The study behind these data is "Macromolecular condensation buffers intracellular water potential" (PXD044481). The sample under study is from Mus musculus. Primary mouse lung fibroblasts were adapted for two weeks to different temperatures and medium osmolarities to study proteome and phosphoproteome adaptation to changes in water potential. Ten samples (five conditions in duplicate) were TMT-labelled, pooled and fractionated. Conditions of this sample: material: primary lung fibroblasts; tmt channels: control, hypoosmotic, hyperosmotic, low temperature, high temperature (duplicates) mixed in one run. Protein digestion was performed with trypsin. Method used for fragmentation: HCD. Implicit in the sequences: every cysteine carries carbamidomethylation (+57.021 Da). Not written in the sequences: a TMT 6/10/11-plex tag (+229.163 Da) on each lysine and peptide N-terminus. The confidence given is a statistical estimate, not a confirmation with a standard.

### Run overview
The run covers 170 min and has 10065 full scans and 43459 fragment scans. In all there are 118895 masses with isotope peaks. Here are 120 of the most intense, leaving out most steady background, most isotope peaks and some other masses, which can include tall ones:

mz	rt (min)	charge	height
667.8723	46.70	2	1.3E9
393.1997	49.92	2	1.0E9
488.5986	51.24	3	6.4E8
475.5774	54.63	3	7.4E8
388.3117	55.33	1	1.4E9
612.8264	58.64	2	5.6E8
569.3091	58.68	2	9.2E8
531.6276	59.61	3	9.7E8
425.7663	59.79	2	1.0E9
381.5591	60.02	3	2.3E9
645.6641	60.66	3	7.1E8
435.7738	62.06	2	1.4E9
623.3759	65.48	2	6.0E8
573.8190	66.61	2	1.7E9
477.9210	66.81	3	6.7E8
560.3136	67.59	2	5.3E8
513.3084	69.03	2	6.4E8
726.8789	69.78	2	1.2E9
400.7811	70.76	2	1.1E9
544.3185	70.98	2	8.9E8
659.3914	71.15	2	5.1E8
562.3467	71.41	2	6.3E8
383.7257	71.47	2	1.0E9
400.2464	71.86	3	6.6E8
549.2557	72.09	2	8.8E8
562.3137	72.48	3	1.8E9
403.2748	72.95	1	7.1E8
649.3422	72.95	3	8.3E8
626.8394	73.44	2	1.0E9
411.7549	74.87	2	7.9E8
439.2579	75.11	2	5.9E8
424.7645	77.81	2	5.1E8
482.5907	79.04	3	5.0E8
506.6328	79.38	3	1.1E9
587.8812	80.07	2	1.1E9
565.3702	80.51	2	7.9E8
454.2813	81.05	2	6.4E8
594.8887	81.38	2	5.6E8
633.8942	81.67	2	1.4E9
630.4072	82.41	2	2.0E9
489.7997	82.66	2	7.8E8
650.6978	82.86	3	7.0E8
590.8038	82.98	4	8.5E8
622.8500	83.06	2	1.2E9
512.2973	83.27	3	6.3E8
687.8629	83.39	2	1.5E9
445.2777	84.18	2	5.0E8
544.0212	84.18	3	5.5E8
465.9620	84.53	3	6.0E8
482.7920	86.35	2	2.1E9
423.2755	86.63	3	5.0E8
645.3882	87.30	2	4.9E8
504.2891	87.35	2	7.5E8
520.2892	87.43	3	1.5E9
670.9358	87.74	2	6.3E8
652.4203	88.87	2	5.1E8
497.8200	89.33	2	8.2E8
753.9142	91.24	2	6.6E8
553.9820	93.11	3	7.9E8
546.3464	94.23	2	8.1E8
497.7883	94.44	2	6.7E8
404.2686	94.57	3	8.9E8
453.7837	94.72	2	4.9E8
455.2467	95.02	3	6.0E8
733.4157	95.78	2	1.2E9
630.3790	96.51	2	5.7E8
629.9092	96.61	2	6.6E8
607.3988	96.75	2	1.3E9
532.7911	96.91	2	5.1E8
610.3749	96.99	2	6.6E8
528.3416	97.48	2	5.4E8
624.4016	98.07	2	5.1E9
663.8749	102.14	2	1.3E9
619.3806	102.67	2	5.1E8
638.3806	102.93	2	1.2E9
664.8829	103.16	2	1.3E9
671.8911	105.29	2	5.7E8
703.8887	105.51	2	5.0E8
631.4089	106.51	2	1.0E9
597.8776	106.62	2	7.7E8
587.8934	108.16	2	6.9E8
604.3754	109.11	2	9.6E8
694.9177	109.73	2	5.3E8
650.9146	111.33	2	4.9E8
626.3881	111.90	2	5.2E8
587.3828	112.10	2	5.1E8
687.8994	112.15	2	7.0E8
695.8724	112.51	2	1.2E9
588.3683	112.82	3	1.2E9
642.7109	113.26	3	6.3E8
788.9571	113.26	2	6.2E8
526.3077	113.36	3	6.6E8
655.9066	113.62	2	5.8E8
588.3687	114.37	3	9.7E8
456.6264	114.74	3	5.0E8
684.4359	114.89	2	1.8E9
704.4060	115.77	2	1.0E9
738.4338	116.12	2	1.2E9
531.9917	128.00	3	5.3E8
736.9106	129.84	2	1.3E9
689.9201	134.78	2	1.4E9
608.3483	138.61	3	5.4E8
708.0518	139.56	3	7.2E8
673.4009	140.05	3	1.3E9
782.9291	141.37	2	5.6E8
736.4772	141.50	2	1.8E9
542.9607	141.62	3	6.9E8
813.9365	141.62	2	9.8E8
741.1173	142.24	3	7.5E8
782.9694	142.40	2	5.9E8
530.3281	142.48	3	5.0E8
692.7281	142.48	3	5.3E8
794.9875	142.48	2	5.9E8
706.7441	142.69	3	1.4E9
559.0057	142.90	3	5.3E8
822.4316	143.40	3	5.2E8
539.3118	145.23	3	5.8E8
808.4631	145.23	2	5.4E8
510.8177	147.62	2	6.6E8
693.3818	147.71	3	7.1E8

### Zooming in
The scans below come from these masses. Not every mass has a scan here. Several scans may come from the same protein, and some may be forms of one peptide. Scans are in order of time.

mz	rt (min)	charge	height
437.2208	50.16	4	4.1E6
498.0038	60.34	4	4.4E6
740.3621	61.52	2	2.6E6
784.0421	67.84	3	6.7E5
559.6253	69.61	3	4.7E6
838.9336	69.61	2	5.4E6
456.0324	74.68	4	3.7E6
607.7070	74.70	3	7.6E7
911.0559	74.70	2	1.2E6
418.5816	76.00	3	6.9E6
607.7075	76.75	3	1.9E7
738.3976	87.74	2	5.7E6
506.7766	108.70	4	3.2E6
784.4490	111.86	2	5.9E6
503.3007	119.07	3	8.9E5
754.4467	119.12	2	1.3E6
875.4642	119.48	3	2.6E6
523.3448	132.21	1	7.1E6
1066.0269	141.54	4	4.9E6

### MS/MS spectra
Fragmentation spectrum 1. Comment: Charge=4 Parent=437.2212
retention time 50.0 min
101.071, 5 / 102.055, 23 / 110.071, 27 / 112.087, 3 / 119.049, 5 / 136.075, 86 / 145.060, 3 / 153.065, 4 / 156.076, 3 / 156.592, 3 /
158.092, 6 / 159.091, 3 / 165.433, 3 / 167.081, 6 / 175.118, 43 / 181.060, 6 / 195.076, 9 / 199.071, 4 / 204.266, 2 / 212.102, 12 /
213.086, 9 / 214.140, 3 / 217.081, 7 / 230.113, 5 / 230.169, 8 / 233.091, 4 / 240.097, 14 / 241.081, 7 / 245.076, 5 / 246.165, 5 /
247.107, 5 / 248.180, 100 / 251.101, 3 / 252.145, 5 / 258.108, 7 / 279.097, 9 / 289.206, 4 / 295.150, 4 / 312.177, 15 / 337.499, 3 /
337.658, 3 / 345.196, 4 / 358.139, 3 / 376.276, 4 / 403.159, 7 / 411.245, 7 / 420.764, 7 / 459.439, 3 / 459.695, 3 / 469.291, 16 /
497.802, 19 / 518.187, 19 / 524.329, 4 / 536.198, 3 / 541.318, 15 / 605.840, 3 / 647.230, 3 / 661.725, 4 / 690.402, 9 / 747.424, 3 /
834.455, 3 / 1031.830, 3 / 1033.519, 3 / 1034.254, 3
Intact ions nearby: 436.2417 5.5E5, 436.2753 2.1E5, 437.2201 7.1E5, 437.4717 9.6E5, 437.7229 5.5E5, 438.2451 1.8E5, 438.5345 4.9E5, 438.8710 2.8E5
Candidate sequences: not identified

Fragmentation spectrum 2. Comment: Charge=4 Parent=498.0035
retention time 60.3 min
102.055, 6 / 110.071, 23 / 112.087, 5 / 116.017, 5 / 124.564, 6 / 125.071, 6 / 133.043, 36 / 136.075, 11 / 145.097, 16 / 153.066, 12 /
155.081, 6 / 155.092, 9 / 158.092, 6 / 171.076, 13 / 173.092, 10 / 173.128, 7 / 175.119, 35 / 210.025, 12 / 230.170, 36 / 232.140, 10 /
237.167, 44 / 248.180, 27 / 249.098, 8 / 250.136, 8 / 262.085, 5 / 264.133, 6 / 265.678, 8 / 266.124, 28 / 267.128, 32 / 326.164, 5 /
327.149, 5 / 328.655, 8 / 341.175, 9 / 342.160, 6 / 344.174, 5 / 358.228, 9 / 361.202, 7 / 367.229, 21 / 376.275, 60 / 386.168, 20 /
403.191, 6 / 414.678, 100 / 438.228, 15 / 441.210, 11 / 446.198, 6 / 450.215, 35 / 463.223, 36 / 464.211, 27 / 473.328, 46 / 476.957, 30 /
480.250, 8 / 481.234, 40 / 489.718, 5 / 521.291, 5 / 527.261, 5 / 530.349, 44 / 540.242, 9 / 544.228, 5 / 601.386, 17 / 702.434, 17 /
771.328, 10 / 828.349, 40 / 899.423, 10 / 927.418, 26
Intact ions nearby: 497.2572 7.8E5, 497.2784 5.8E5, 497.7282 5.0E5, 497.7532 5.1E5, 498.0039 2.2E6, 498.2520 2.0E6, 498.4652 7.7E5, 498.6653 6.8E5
Candidate sequences:
1) HCEDGVCTVTAGPK - almost certain, 99%
Peak assignments: 376.275 (y1), 473.328 (y2), 237.167 (y2^2+), 530.349 (y3), 265.678 (y3^2+), 601.386 (y4), 702.434 (y5), 367.229 (b1), 527.261 (b2), 264.133 (b2^2+), 328.655 (b3^2+), 771.328 (b4), 386.168 (b4^2+), 828.349 (b5), 414.678 (b5^2+), 927.418 (b6), 464.211 (b6^2+), 544.228 (b7^2+), 899.423 (a6), 145.097 (int(TA-CO)), 155.081 (int(GP)), 173.092 (int(TA)), 262.085 (int(CT)), 102.055 (immonium E), 110.071 (immonium H), 133.043 (immonium C(cam)), 230.170 (tag ion)

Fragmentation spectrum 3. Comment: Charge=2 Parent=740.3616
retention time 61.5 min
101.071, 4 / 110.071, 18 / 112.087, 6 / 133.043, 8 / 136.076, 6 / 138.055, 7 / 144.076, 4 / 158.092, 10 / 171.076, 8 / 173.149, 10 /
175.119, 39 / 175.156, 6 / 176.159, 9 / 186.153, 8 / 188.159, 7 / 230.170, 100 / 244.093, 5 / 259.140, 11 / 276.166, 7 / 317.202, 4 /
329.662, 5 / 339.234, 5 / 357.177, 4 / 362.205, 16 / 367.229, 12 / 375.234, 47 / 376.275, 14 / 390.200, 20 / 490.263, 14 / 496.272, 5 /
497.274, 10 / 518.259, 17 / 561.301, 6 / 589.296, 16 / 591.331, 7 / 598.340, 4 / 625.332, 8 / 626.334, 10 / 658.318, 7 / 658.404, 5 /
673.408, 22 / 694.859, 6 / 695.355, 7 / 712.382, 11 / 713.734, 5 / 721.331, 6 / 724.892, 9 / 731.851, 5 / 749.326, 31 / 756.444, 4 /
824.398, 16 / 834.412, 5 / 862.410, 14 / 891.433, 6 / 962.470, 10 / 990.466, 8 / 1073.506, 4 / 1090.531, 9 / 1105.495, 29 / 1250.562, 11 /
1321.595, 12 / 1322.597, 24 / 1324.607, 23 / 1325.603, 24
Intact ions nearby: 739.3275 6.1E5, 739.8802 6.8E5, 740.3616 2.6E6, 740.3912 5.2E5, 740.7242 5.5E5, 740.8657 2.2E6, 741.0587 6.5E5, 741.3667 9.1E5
Candidate sequences:
1) CQACLQDVTR - almost certain, 99%
Peak assignments: 175.119 (y1), 276.166 (y2), 375.234 (y3), 490.263 (y4), 891.433 (y7), 962.470 (y8), 1090.531 (y9), 390.200 (b1), 518.259 (b2), 589.296 (b3), 749.326 (b4), 862.410 (b5), 990.466 (b6), 1105.495 (b7), 158.092 (y1-NH3), 259.140 (y2-NH3), 1073.506 (y9-NH3), 362.205 (a1), 561.301 (a3), 721.331 (a4), 834.412 (a5), 731.851 (precursor-NH3^2+), 357.177 (int(LQD)), 101.071 (immonium Q), 112.087 (immonium R-NH3), 133.043 (immonium C(cam)), 230.170 (tag ion)

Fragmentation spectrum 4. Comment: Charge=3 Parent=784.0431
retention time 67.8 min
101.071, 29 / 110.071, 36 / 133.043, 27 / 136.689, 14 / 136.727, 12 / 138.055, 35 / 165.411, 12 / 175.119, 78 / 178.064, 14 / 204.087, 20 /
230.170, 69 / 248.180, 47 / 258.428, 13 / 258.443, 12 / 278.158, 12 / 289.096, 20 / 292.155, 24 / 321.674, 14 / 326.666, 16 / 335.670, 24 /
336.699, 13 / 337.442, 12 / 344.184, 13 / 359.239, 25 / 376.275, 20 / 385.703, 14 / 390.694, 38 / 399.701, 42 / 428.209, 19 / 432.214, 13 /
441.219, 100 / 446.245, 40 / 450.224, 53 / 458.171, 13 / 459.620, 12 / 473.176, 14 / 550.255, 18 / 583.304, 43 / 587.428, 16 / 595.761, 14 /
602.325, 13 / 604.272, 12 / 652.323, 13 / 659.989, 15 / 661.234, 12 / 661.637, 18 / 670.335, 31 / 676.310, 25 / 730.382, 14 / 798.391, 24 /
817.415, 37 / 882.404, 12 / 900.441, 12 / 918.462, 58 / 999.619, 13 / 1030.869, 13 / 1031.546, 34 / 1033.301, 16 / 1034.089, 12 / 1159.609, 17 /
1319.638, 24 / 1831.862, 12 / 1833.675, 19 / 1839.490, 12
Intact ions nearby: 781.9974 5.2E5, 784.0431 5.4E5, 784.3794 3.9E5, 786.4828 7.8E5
Candidate sequences:
1) SEHSQTMCQLTSQNEALR picked at isotope +1 - almost certain, 99%
Peak assignments: 175.119 (y1), 359.239 (y3), 602.325 (y5), 730.382 (y6), 817.415 (y7), 918.462 (y8), 1031.546 (y9), 1159.609 (y10), 1319.638 (y11), 446.245 (b2), 583.304 (b3), 292.155 (b3^2+), 670.335 (b4), 335.670 (b4^2+), 798.391 (b5), 399.701 (b5^2+), 450.224 (b6^2+), 595.761 (b8^2+), 652.323 (b4-H2O), 326.666 (b4-H2O^2+), 390.694 (b5-H2O^2+), 441.219 (b6-H2O^2+), 289.096 (int(CQ)), 101.071 (immonium Q), 110.071 (immonium H), 133.043 (immonium C(cam)), 230.170 (tag ion)

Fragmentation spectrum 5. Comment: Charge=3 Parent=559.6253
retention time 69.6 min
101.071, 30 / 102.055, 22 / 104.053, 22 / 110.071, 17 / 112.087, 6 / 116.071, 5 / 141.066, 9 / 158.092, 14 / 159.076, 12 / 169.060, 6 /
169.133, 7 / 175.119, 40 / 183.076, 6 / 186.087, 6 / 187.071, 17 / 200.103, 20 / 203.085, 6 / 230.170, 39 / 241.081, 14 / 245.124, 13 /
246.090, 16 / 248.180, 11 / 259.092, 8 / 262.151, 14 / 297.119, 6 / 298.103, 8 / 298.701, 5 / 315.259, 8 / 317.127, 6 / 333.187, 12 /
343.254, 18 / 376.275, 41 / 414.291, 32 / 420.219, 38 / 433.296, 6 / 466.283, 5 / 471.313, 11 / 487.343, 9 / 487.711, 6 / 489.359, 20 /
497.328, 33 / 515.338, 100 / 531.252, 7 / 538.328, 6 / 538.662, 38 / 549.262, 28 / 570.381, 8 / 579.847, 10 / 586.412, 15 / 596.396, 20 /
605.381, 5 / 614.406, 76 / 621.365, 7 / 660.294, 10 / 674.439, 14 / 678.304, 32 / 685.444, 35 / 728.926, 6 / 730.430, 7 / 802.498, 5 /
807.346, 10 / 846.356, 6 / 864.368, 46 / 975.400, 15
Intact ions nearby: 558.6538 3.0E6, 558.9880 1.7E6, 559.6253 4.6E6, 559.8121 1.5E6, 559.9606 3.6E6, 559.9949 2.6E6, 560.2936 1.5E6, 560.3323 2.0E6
Candidate sequences:
1) LATVAQGEEESASR - almost certain, 99%
Peak assignments: 175.119 (y1), 262.151 (y2), 333.187 (y3), 420.219 (y4), 549.262 (y5), 678.304 (y6), 807.346 (y7), 864.368 (y8), 343.254 (b1), 414.291 (b2), 515.338 (b3), 614.406 (b4), 685.444 (b5), 158.092 (y1-NH3), 245.124 (y2-NH3), 531.252 (y5-H2O), 660.294 (y6-H2O), 846.356 (y8-H2O), 975.400 (y9-NH3), 487.711 (y9-H2O^2+), 497.328 (b3-H2O), 596.396 (b4-H2O), 315.259 (a1), 487.343 (a3), 586.412 (a4), 141.066 (int(SA-H2O)), 159.076 (int(SA)), 169.060 (int(GE-H2O)), 186.087 (int(QG)), 187.071 (int(GE)), 200.103 (int(AQ)), 241.081 (int(EE-H2O)), 259.092 (int(EE)), 101.071 (immonium Q), 102.055 (immonium E), 112.087 (immonium R-NH3), 230.170 (tag ion)

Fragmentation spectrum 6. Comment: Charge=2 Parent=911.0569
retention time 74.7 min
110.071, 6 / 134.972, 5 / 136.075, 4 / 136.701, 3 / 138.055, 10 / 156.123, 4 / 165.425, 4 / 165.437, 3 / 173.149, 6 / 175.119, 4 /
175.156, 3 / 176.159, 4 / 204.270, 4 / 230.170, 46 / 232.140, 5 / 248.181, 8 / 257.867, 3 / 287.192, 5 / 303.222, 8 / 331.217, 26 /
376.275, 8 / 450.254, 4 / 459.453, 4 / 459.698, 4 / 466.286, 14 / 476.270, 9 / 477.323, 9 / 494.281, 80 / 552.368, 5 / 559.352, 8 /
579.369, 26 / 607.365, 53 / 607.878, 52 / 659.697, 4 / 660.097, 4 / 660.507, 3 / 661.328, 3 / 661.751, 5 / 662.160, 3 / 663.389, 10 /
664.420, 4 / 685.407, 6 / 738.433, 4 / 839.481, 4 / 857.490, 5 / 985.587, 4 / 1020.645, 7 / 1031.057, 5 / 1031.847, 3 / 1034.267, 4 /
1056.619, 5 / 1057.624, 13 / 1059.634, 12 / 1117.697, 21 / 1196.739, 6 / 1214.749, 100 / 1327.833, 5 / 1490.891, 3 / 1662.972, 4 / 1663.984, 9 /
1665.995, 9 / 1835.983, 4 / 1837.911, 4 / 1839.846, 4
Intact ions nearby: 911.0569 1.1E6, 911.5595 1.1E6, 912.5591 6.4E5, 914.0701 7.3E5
Candidate sequences:
1) TYIPPKGETK - almost certain, 99%
Peak assignments: 376.275 (y1), 477.323 (y2), 663.389 (y4), 1020.645 (y5), 1117.697 (y6), 559.352 (y6^2+), 1214.749 (y7), 607.878 (y7^2+), 1327.833 (y8), 664.420 (y8^2+), 1490.891 (y9), 331.217 (b1), 494.281 (b2), 607.365 (b3), 1196.739 (y7-H2O), 476.270 (b2-H2O), 303.222 (a1), 466.286 (a2), 579.369 (a3), 552.368 (int(PPK)), 738.433 (int(PPKGE)), 839.481 (int(PPKGET)), 136.075 (immonium Y), 230.170 (tag ion)

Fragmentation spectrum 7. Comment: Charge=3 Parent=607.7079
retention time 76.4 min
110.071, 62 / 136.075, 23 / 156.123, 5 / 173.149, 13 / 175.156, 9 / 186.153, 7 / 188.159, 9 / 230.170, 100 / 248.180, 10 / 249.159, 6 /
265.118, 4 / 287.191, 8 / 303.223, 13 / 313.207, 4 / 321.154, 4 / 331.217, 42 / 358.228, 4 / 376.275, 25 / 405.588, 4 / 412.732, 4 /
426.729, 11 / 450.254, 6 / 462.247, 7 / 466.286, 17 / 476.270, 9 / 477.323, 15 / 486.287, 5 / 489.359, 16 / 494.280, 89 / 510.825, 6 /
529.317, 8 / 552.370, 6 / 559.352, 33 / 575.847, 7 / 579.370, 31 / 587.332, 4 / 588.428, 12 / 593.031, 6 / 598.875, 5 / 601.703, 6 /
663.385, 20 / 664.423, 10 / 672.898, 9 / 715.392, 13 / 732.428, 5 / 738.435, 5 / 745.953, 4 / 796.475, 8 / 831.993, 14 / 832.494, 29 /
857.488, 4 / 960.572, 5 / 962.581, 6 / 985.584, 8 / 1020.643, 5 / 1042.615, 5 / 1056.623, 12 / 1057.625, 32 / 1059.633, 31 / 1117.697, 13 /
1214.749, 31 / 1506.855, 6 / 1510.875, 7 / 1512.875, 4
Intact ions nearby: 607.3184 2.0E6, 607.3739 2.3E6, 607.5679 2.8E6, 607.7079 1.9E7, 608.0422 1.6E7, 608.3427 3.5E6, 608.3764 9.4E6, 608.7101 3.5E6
Same neutral mass as scan 6, in a different charge state, but 2 min later. The peaks in common include scan 6's y1, y2, y4, y5, y6, y6^2+, y7 and y8^2+.
Candidate sequences:
1) TYIPPKGETK - almost certain, 99%
Peak assignments: 376.275 (y1), 477.323 (y2), 663.385 (y4), 1020.643 (y5), 510.825 (y5^2+), 1117.697 (y6), 559.352 (y6^2+), 1214.749 (y7), 405.588 (y7^3+), 664.423 (y8^2+), 745.953 (y9^2+), 331.217 (b1), 494.280 (b2), 672.898 (b8^2+), 598.875 (y7-H2O^2+), 476.270 (b2-H2O), 303.223 (a1), 466.286 (a2), 579.370 (a3), 601.703 (precursor-H2O^3+), 552.370 (int(PPK)), 738.435 (int(PPKGE)), 136.075 (immonium Y), 230.170 (tag ion)

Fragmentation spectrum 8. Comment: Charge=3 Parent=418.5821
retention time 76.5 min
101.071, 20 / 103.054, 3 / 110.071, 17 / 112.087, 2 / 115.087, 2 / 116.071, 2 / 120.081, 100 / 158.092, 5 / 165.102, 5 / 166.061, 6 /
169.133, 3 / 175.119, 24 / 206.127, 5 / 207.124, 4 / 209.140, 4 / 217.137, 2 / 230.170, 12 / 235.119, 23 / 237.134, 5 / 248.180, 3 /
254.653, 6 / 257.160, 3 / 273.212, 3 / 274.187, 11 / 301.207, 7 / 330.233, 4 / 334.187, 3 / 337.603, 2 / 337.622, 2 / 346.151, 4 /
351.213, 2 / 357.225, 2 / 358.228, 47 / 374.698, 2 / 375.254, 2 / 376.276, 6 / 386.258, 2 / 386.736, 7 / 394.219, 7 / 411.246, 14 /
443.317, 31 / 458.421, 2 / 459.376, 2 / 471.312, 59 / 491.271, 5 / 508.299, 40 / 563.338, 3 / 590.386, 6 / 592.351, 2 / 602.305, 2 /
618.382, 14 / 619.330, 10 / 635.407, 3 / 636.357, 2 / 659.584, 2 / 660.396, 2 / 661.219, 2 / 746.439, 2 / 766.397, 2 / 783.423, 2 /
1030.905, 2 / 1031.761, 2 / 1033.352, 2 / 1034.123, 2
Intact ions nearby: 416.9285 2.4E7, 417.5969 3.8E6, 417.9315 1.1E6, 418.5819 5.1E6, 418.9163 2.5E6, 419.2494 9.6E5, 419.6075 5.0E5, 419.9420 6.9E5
Candidate sequences:
1) AGIFQPHVR - almost certain, 99%
Peak assignments: 175.119 (y1), 274.187 (y2), 411.246 (y3), 206.127 (y3^2+), 508.299 (y4), 254.653 (y4^2+), 636.357 (y5), 783.423 (y6), 301.207 (b1), 358.228 (b2), 471.312 (b3), 618.382 (b4), 746.439 (b5), 158.092 (y1-NH3), 257.160 (y2-NH3), 394.219 (y3-NH3), 491.271 (y4-NH3), 619.330 (y5-NH3), 766.397 (y6-NH3), 273.212 (a1), 330.233 (a2), 443.317 (a3), 590.386 (a4), 207.124 (int(PH-CO)), 209.140 (int(HV-CO)), 235.119 (int(PH)), 237.134 (int(HV)), 334.187 (int(PHV)), 101.071 (immonium Q), 110.071 (immonium H), 112.087 (immonium R-NH3), 120.081 (immonium F), 230.170 (tag ion)

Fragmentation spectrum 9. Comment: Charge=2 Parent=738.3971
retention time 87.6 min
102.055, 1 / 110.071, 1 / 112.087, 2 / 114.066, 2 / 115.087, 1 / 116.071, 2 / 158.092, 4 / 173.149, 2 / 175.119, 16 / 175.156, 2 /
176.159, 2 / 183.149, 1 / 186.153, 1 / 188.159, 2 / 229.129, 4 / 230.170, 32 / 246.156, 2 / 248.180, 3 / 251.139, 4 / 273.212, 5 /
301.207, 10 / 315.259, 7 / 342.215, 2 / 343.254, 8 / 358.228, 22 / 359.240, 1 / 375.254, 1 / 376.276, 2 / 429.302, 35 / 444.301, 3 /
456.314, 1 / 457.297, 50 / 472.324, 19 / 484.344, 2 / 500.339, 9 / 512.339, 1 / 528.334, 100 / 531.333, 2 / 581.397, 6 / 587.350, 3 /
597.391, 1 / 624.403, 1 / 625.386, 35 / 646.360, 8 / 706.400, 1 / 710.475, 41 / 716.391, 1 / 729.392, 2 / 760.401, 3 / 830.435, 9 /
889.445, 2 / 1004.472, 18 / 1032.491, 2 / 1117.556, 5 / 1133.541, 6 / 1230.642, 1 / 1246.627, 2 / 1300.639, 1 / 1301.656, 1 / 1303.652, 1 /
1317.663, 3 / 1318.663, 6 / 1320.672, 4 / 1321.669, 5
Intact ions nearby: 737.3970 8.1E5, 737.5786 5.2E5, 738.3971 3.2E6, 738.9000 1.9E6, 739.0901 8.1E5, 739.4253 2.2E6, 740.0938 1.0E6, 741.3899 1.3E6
Candidate sequences:
1) LTSDNEDLLAR - almost certain, 99%
Peak assignments: 175.119 (y1), 246.156 (y2), 359.240 (y3), 472.324 (y4), 587.350 (y5), 716.391 (y6), 830.435 (y7), 1032.491 (y9), 1133.541 (y10), 343.254 (b1), 444.301 (b2), 531.333 (b3), 646.360 (b4), 760.401 (b5), 889.445 (b6), 1004.472 (b7), 1117.556 (b8), 1230.642 (b9), 158.092 (y1-NH3), 229.129 (y2-NH3), 342.215 (y3-NH3), 315.259 (a1), 729.392 (precursor-H2O^2+), 102.055 (immonium E), 112.087 (immonium R-NH3), 230.170 (tag ion)

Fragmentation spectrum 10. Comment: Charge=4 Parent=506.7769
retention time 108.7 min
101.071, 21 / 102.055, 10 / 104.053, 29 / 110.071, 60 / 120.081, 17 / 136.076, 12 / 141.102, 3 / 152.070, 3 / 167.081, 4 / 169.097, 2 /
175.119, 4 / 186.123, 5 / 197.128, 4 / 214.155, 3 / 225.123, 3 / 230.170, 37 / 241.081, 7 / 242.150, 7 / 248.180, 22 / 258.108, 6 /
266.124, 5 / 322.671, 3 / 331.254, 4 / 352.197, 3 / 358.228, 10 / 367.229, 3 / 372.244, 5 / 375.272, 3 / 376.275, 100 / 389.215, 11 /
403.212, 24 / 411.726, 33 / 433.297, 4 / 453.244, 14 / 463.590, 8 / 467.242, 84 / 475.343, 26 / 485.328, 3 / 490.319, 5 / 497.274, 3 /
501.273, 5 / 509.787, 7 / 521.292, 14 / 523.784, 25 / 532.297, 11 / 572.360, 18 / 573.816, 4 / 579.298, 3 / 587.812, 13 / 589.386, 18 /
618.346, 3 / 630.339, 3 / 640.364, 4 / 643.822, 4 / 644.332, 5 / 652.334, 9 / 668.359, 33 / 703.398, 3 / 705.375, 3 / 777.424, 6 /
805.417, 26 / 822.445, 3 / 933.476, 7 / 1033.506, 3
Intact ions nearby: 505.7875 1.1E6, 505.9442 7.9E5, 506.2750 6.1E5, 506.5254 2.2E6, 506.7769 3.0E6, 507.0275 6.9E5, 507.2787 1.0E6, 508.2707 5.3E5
Candidate sequences:
1) QYFHQLQEMNVK picked at isotope +1 - almost certain, 99%
Peak assignments: 376.275 (y1), 475.343 (y2), 589.386 (y3), 358.228 (b1), 521.292 (b2), 668.359 (b3), 805.417 (b4), 403.212 (b4^2+), 933.476 (b5), 467.242 (b5^2+), 523.784 (b6^2+), 587.812 (b7^2+), 652.334 (b8^2+), 572.360 (y3-NH3), 703.398 (y4-NH3), 579.298 (b7-NH3^2+), 643.822 (b8-NH3^2+), 640.364 (a3), 777.424 (a4), 214.155 (int(QL-CO)), 242.150 (int(QL)), 258.108 (int(QE)), 266.124 (int(HQ)), 101.071 (immonium Q), 102.055 (immonium E), 104.053 (immonium M), 110.071 (immonium H), 120.081 (immonium F), 136.076 (immonium Y), 230.170 (tag ion)

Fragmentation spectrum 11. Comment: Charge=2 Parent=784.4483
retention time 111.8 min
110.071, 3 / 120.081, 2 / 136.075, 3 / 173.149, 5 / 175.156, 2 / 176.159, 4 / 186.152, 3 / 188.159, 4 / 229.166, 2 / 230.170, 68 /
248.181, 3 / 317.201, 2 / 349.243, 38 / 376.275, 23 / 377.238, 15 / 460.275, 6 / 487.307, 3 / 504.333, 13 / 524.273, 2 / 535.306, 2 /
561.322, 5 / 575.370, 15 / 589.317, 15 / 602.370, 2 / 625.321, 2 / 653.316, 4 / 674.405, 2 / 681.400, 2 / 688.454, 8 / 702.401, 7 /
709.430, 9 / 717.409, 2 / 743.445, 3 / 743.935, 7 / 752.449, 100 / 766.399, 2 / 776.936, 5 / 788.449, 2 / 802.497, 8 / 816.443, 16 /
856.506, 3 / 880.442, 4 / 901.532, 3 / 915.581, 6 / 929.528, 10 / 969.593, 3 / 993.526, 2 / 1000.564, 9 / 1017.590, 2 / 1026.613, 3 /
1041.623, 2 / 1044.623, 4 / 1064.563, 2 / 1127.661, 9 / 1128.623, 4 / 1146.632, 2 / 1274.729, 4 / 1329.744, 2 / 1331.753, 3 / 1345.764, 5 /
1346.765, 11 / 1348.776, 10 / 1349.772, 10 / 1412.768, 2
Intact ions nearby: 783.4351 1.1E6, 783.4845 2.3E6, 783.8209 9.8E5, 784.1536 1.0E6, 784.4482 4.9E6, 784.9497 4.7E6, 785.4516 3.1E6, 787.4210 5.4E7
Candidate sequences:
1) FM(ox)ELNLAQK - almost certain, 99%
Peak assignments: 376.275 (y1), 504.333 (y2), 575.370 (y3), 688.454 (y4), 802.497 (y5), 915.581 (y6), 1044.623 (y7), 377.238 (b1), 524.273 (b2), 653.316 (b3), 766.399 (b4), 880.442 (b5), 993.526 (b6), 1064.563 (b7), 487.307 (y2-NH3), 1026.613 (y7-H2O), 1127.661 (y8-CH4SO), 460.275 (b2-CH4SO), 589.317 (b3-CH4SO), 702.401 (b4-CH4SO), 816.443 (b5-CH4SO), 929.528 (b6-CH4SO), 1000.564 (b7-CH4SO), 1128.623 (b8-CH4SO), 349.243 (a1), 625.321 (a3), 752.449 (precursor-CH4SO^2+), 120.081 (immonium F), 230.170 (tag ion)

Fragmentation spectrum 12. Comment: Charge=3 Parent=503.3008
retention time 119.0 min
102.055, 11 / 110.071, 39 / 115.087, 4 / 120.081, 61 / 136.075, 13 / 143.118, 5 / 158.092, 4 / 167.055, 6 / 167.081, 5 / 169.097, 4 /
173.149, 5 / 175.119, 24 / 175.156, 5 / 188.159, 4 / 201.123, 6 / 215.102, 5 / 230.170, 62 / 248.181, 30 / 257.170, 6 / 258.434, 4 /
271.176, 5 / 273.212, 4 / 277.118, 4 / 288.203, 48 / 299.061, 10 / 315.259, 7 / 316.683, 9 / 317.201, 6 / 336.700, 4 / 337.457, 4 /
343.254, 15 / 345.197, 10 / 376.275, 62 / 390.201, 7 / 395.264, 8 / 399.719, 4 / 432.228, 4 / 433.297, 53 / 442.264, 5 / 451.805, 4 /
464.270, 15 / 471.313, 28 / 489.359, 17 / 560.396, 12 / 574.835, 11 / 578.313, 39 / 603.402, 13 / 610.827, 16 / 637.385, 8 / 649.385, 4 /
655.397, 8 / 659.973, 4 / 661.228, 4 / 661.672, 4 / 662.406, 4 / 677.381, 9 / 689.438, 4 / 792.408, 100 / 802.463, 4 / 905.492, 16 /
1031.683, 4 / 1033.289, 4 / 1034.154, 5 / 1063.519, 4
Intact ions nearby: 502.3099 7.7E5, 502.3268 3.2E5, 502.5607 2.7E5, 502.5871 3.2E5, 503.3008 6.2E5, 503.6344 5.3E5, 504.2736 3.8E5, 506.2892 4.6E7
Candidate sequences:
1) SFNVDLVAGK - almost certain, 99%
Peak assignments: 376.275 (y1), 433.297 (y2), 603.402 (y4), 317.201 (b1), 464.270 (b2), 578.313 (b3), 677.381 (b4), 792.408 (b5), 905.492 (b6), 649.385 (a4), 215.102 (int(VD)), 120.081 (immonium F), 230.170 (tag ion)

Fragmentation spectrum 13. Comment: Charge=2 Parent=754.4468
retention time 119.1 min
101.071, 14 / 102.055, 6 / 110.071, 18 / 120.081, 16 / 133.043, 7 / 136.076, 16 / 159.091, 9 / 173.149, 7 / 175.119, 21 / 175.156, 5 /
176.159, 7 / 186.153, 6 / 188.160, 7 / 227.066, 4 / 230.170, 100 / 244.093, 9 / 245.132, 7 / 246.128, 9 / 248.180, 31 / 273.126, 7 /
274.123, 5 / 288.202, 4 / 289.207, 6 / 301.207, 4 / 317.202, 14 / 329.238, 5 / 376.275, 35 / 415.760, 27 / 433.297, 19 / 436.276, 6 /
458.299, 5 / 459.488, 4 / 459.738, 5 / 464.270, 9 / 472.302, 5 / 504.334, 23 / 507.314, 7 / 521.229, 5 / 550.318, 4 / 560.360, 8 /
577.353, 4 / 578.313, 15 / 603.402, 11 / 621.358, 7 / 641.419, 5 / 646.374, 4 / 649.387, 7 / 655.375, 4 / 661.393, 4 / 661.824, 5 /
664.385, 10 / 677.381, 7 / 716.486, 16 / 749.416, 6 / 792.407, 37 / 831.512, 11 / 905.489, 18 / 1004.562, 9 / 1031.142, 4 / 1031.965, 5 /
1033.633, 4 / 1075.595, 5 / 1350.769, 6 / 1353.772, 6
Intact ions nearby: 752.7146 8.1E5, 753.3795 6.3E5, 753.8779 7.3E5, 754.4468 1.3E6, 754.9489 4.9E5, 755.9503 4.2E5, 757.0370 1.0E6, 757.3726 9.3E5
The same neutral mass as scan 12, in a different charge state and at about the same time. The peaks in common include scan 12's b2, b3, b4, b5, b6, y1, y2 and y4.
Candidate sequences:
1) SFNVDLVAGK - almost certain, 99%
Peak assignments: 376.275 (y1), 433.297 (y2), 504.334 (y3), 603.402 (y4), 716.486 (y5), 831.512 (y6), 317.202 (b1), 464.270 (b2), 578.313 (b3), 677.381 (b4), 792.407 (b5), 905.489 (b6), 1004.562 (b7), 1075.595 (b8), 289.207 (a1), 436.276 (a2), 550.318 (a3), 649.387 (a4), 120.081 (immonium F), 230.170 (tag ion)

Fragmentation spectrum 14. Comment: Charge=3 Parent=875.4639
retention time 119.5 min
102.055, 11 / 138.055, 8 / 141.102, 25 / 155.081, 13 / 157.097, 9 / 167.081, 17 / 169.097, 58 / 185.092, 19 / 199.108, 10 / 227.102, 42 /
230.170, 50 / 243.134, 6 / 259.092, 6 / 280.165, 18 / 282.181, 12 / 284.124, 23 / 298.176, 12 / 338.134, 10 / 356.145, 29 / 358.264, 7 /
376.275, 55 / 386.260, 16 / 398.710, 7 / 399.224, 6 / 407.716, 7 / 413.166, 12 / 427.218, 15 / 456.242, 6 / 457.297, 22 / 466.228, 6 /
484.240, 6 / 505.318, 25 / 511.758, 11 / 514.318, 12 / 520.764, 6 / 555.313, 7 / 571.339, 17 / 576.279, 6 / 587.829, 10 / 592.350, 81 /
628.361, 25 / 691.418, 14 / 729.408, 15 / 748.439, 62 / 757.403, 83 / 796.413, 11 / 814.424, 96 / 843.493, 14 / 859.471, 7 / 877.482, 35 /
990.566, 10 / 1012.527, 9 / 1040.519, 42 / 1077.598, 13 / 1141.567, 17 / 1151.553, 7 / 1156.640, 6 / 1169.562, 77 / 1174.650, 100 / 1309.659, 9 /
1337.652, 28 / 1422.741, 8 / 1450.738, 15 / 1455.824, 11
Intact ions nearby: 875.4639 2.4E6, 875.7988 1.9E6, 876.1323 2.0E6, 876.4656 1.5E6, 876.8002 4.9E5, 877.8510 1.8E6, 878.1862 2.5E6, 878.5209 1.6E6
Candidate sequences:
1) GVAGGGEGPEEPALPSLEGVSEK - almost certain, 99%
Peak assignments: 376.275 (y1), 505.318 (y2), 592.350 (y3), 691.418 (y4), 748.439 (y5), 877.482 (y6), 990.566 (y7), 1077.598 (y8), 1174.650 (y9), 587.829 (y9^2+), 1455.824 (y12), 386.260 (b2), 457.297 (b3), 514.318 (b4), 571.339 (b5), 628.361 (b6), 757.403 (b7), 814.424 (b8), 1040.519 (b10), 1169.562 (b11), 1337.652 (b13), 1450.738 (b14), 859.471 (y6-H2O), 1156.640 (y9-H2O), 796.413 (b8-H2O), 1151.553 (b11-H2O), 358.264 (a2), 729.408 (a7), 1012.527 (a10), 1141.567 (a11), 1309.659 (a13), 1422.741 (a14), 141.102 (int(PA-CO)), 155.081 (int(GP)), 157.097 (int(GV)), 167.081 (int(PS-H2O)), 169.097 (int(PA)), 185.092 (int(PS)), 199.108 (int(PE-CO)), 227.102 (int(PE)), 243.134 (int(LE)), 259.092 (int(EE)), 280.165 (int(LPS-H2O)), 282.181 (int(PAL)), 284.124 (int(EGP)), 298.176 (int(LPS)), 338.134 (int(PEE-H2O)), 356.145 (int(PEE)), 399.224 (int(LEGV)), 413.166 (int(EGPE)), 427.218 (int(PSLE)), 484.240 (int(PSLEG)), 102.055 (immonium E), 230.170 (tag ion)

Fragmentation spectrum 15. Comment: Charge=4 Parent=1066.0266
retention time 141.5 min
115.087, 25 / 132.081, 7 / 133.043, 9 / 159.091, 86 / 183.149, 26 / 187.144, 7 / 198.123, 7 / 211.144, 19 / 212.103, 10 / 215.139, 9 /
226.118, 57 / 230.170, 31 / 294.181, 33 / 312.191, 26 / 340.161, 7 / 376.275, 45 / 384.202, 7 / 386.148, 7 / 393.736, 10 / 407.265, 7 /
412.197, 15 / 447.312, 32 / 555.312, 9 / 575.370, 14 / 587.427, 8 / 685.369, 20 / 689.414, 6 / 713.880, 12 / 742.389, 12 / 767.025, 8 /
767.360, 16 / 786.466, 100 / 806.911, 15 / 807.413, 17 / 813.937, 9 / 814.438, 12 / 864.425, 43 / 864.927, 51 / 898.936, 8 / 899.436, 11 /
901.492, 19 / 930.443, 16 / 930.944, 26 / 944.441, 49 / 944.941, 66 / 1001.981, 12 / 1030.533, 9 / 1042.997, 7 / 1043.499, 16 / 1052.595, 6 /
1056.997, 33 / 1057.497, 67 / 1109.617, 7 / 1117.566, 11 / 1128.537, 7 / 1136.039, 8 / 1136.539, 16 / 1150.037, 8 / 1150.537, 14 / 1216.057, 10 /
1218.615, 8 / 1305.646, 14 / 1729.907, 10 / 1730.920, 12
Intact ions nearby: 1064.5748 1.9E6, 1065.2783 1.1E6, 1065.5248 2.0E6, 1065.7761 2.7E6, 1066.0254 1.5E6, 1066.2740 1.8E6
Candidate sequences:
1) KFCASGPYGGEDCPQWMVPITISTSEDPNQAK picked at isotope +3 - highly likely, 95%
Peak assignments: 376.275 (y1), 447.312 (y2), 575.370 (y3), 689.414 (y4), 786.466 (y5), 393.736 (y5^2+), 901.492 (y6), 1030.533 (y7), 1117.566 (y8), 1218.615 (y9), 1305.646 (y10), 1729.907 (y14), 587.427 (b1), 1052.595 (b5), 1109.617 (b6), 555.312 (b6^2+), 685.369 (b8^2+), 713.880 (b9^2+), 742.389 (b10^2+), 806.911 (b11^2+), 864.425 (b12^2+), 944.441 (b13^2+), 1056.997 (b15^2+), 1150.037 (b16^2+), 183.149 (int(PI-CO)), 187.144 (int(IT-CO)), 198.123 (int(PQ-CO)), 211.144 (int(PI)), 212.103 (int(PN)), 215.139 (int(IT)), 226.118 (int(PQ)), 294.181 (int(PIT-H2O)), 312.191 (int(PIT)), 340.161 (int(PNQ)), 386.148 (int(CPQ)), 412.197 (int(PQW)), 133.043 (immonium C(cam)), 159.091 (immonium W), 230.170 (tag ion), 807.413 (b11^2+ isotope), 864.927 (b12^2+ isotope), 944.941 (b13^2+ isotope), 1057.497 (b15^2+ isotope), 1150.537 (b16^2+ isotope), 1730.920 (y14 isotope)

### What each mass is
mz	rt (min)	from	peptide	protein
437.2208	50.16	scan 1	unknown	-
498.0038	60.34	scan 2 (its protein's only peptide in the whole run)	HCEDGVCTVTAGPK	Nfkb1 (rests on one peptide)
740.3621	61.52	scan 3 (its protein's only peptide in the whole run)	CQACLQDVTR	Tnfaip3 (rests on one peptide)
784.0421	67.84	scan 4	SEHSQTMCQLTSQNEALR picked at isotope +1	Gcc2
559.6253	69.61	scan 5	LATVAQGEEESASR	Gcc2
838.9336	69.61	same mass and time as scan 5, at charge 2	LATVAQGEEESASR	Gcc2
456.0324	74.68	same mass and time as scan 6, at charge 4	TYIPPKGETK	Hmgb1
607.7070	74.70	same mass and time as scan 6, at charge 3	TYIPPKGETK	Hmgb1
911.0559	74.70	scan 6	TYIPPKGETK	Hmgb1
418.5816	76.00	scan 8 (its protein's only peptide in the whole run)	AGIFQPHVR	Nup155 (rests on one peptide)
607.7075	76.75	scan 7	TYIPPKGETK	Hmgb1
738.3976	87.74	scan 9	LTSDNEDLLAR	Gcc2
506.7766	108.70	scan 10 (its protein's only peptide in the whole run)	QYFHQLQEMNVK picked at isotope +1	Lrpprc (rests on one peptide)
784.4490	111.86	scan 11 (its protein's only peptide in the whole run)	FM(ox)ELNLAQK	Vbp1 (rests on one peptide)
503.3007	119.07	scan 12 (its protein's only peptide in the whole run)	SFNVDLVAGK	Lgals8 (rests on one peptide)
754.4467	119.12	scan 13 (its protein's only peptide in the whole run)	SFNVDLVAGK	Lgals8 (rests on one peptide)
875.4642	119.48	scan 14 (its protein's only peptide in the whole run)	GVAGGGEGPEEPALPSLEGVSEK	Ring1 (rests on one peptide)
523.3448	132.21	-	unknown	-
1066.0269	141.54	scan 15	KFCASGPYGGEDCPQWMVPITISTSEDPNQAK picked at isotope +3	Npepps

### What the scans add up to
- Scans 4, 5 and 9: 3 peptides of GRIP and coiled-coil domain-containing protein 2 (Gcc2, Q8CHG3). These scans cover residues 1056-1066, 1415-1432 and 1652-1665 of its 1680 residues.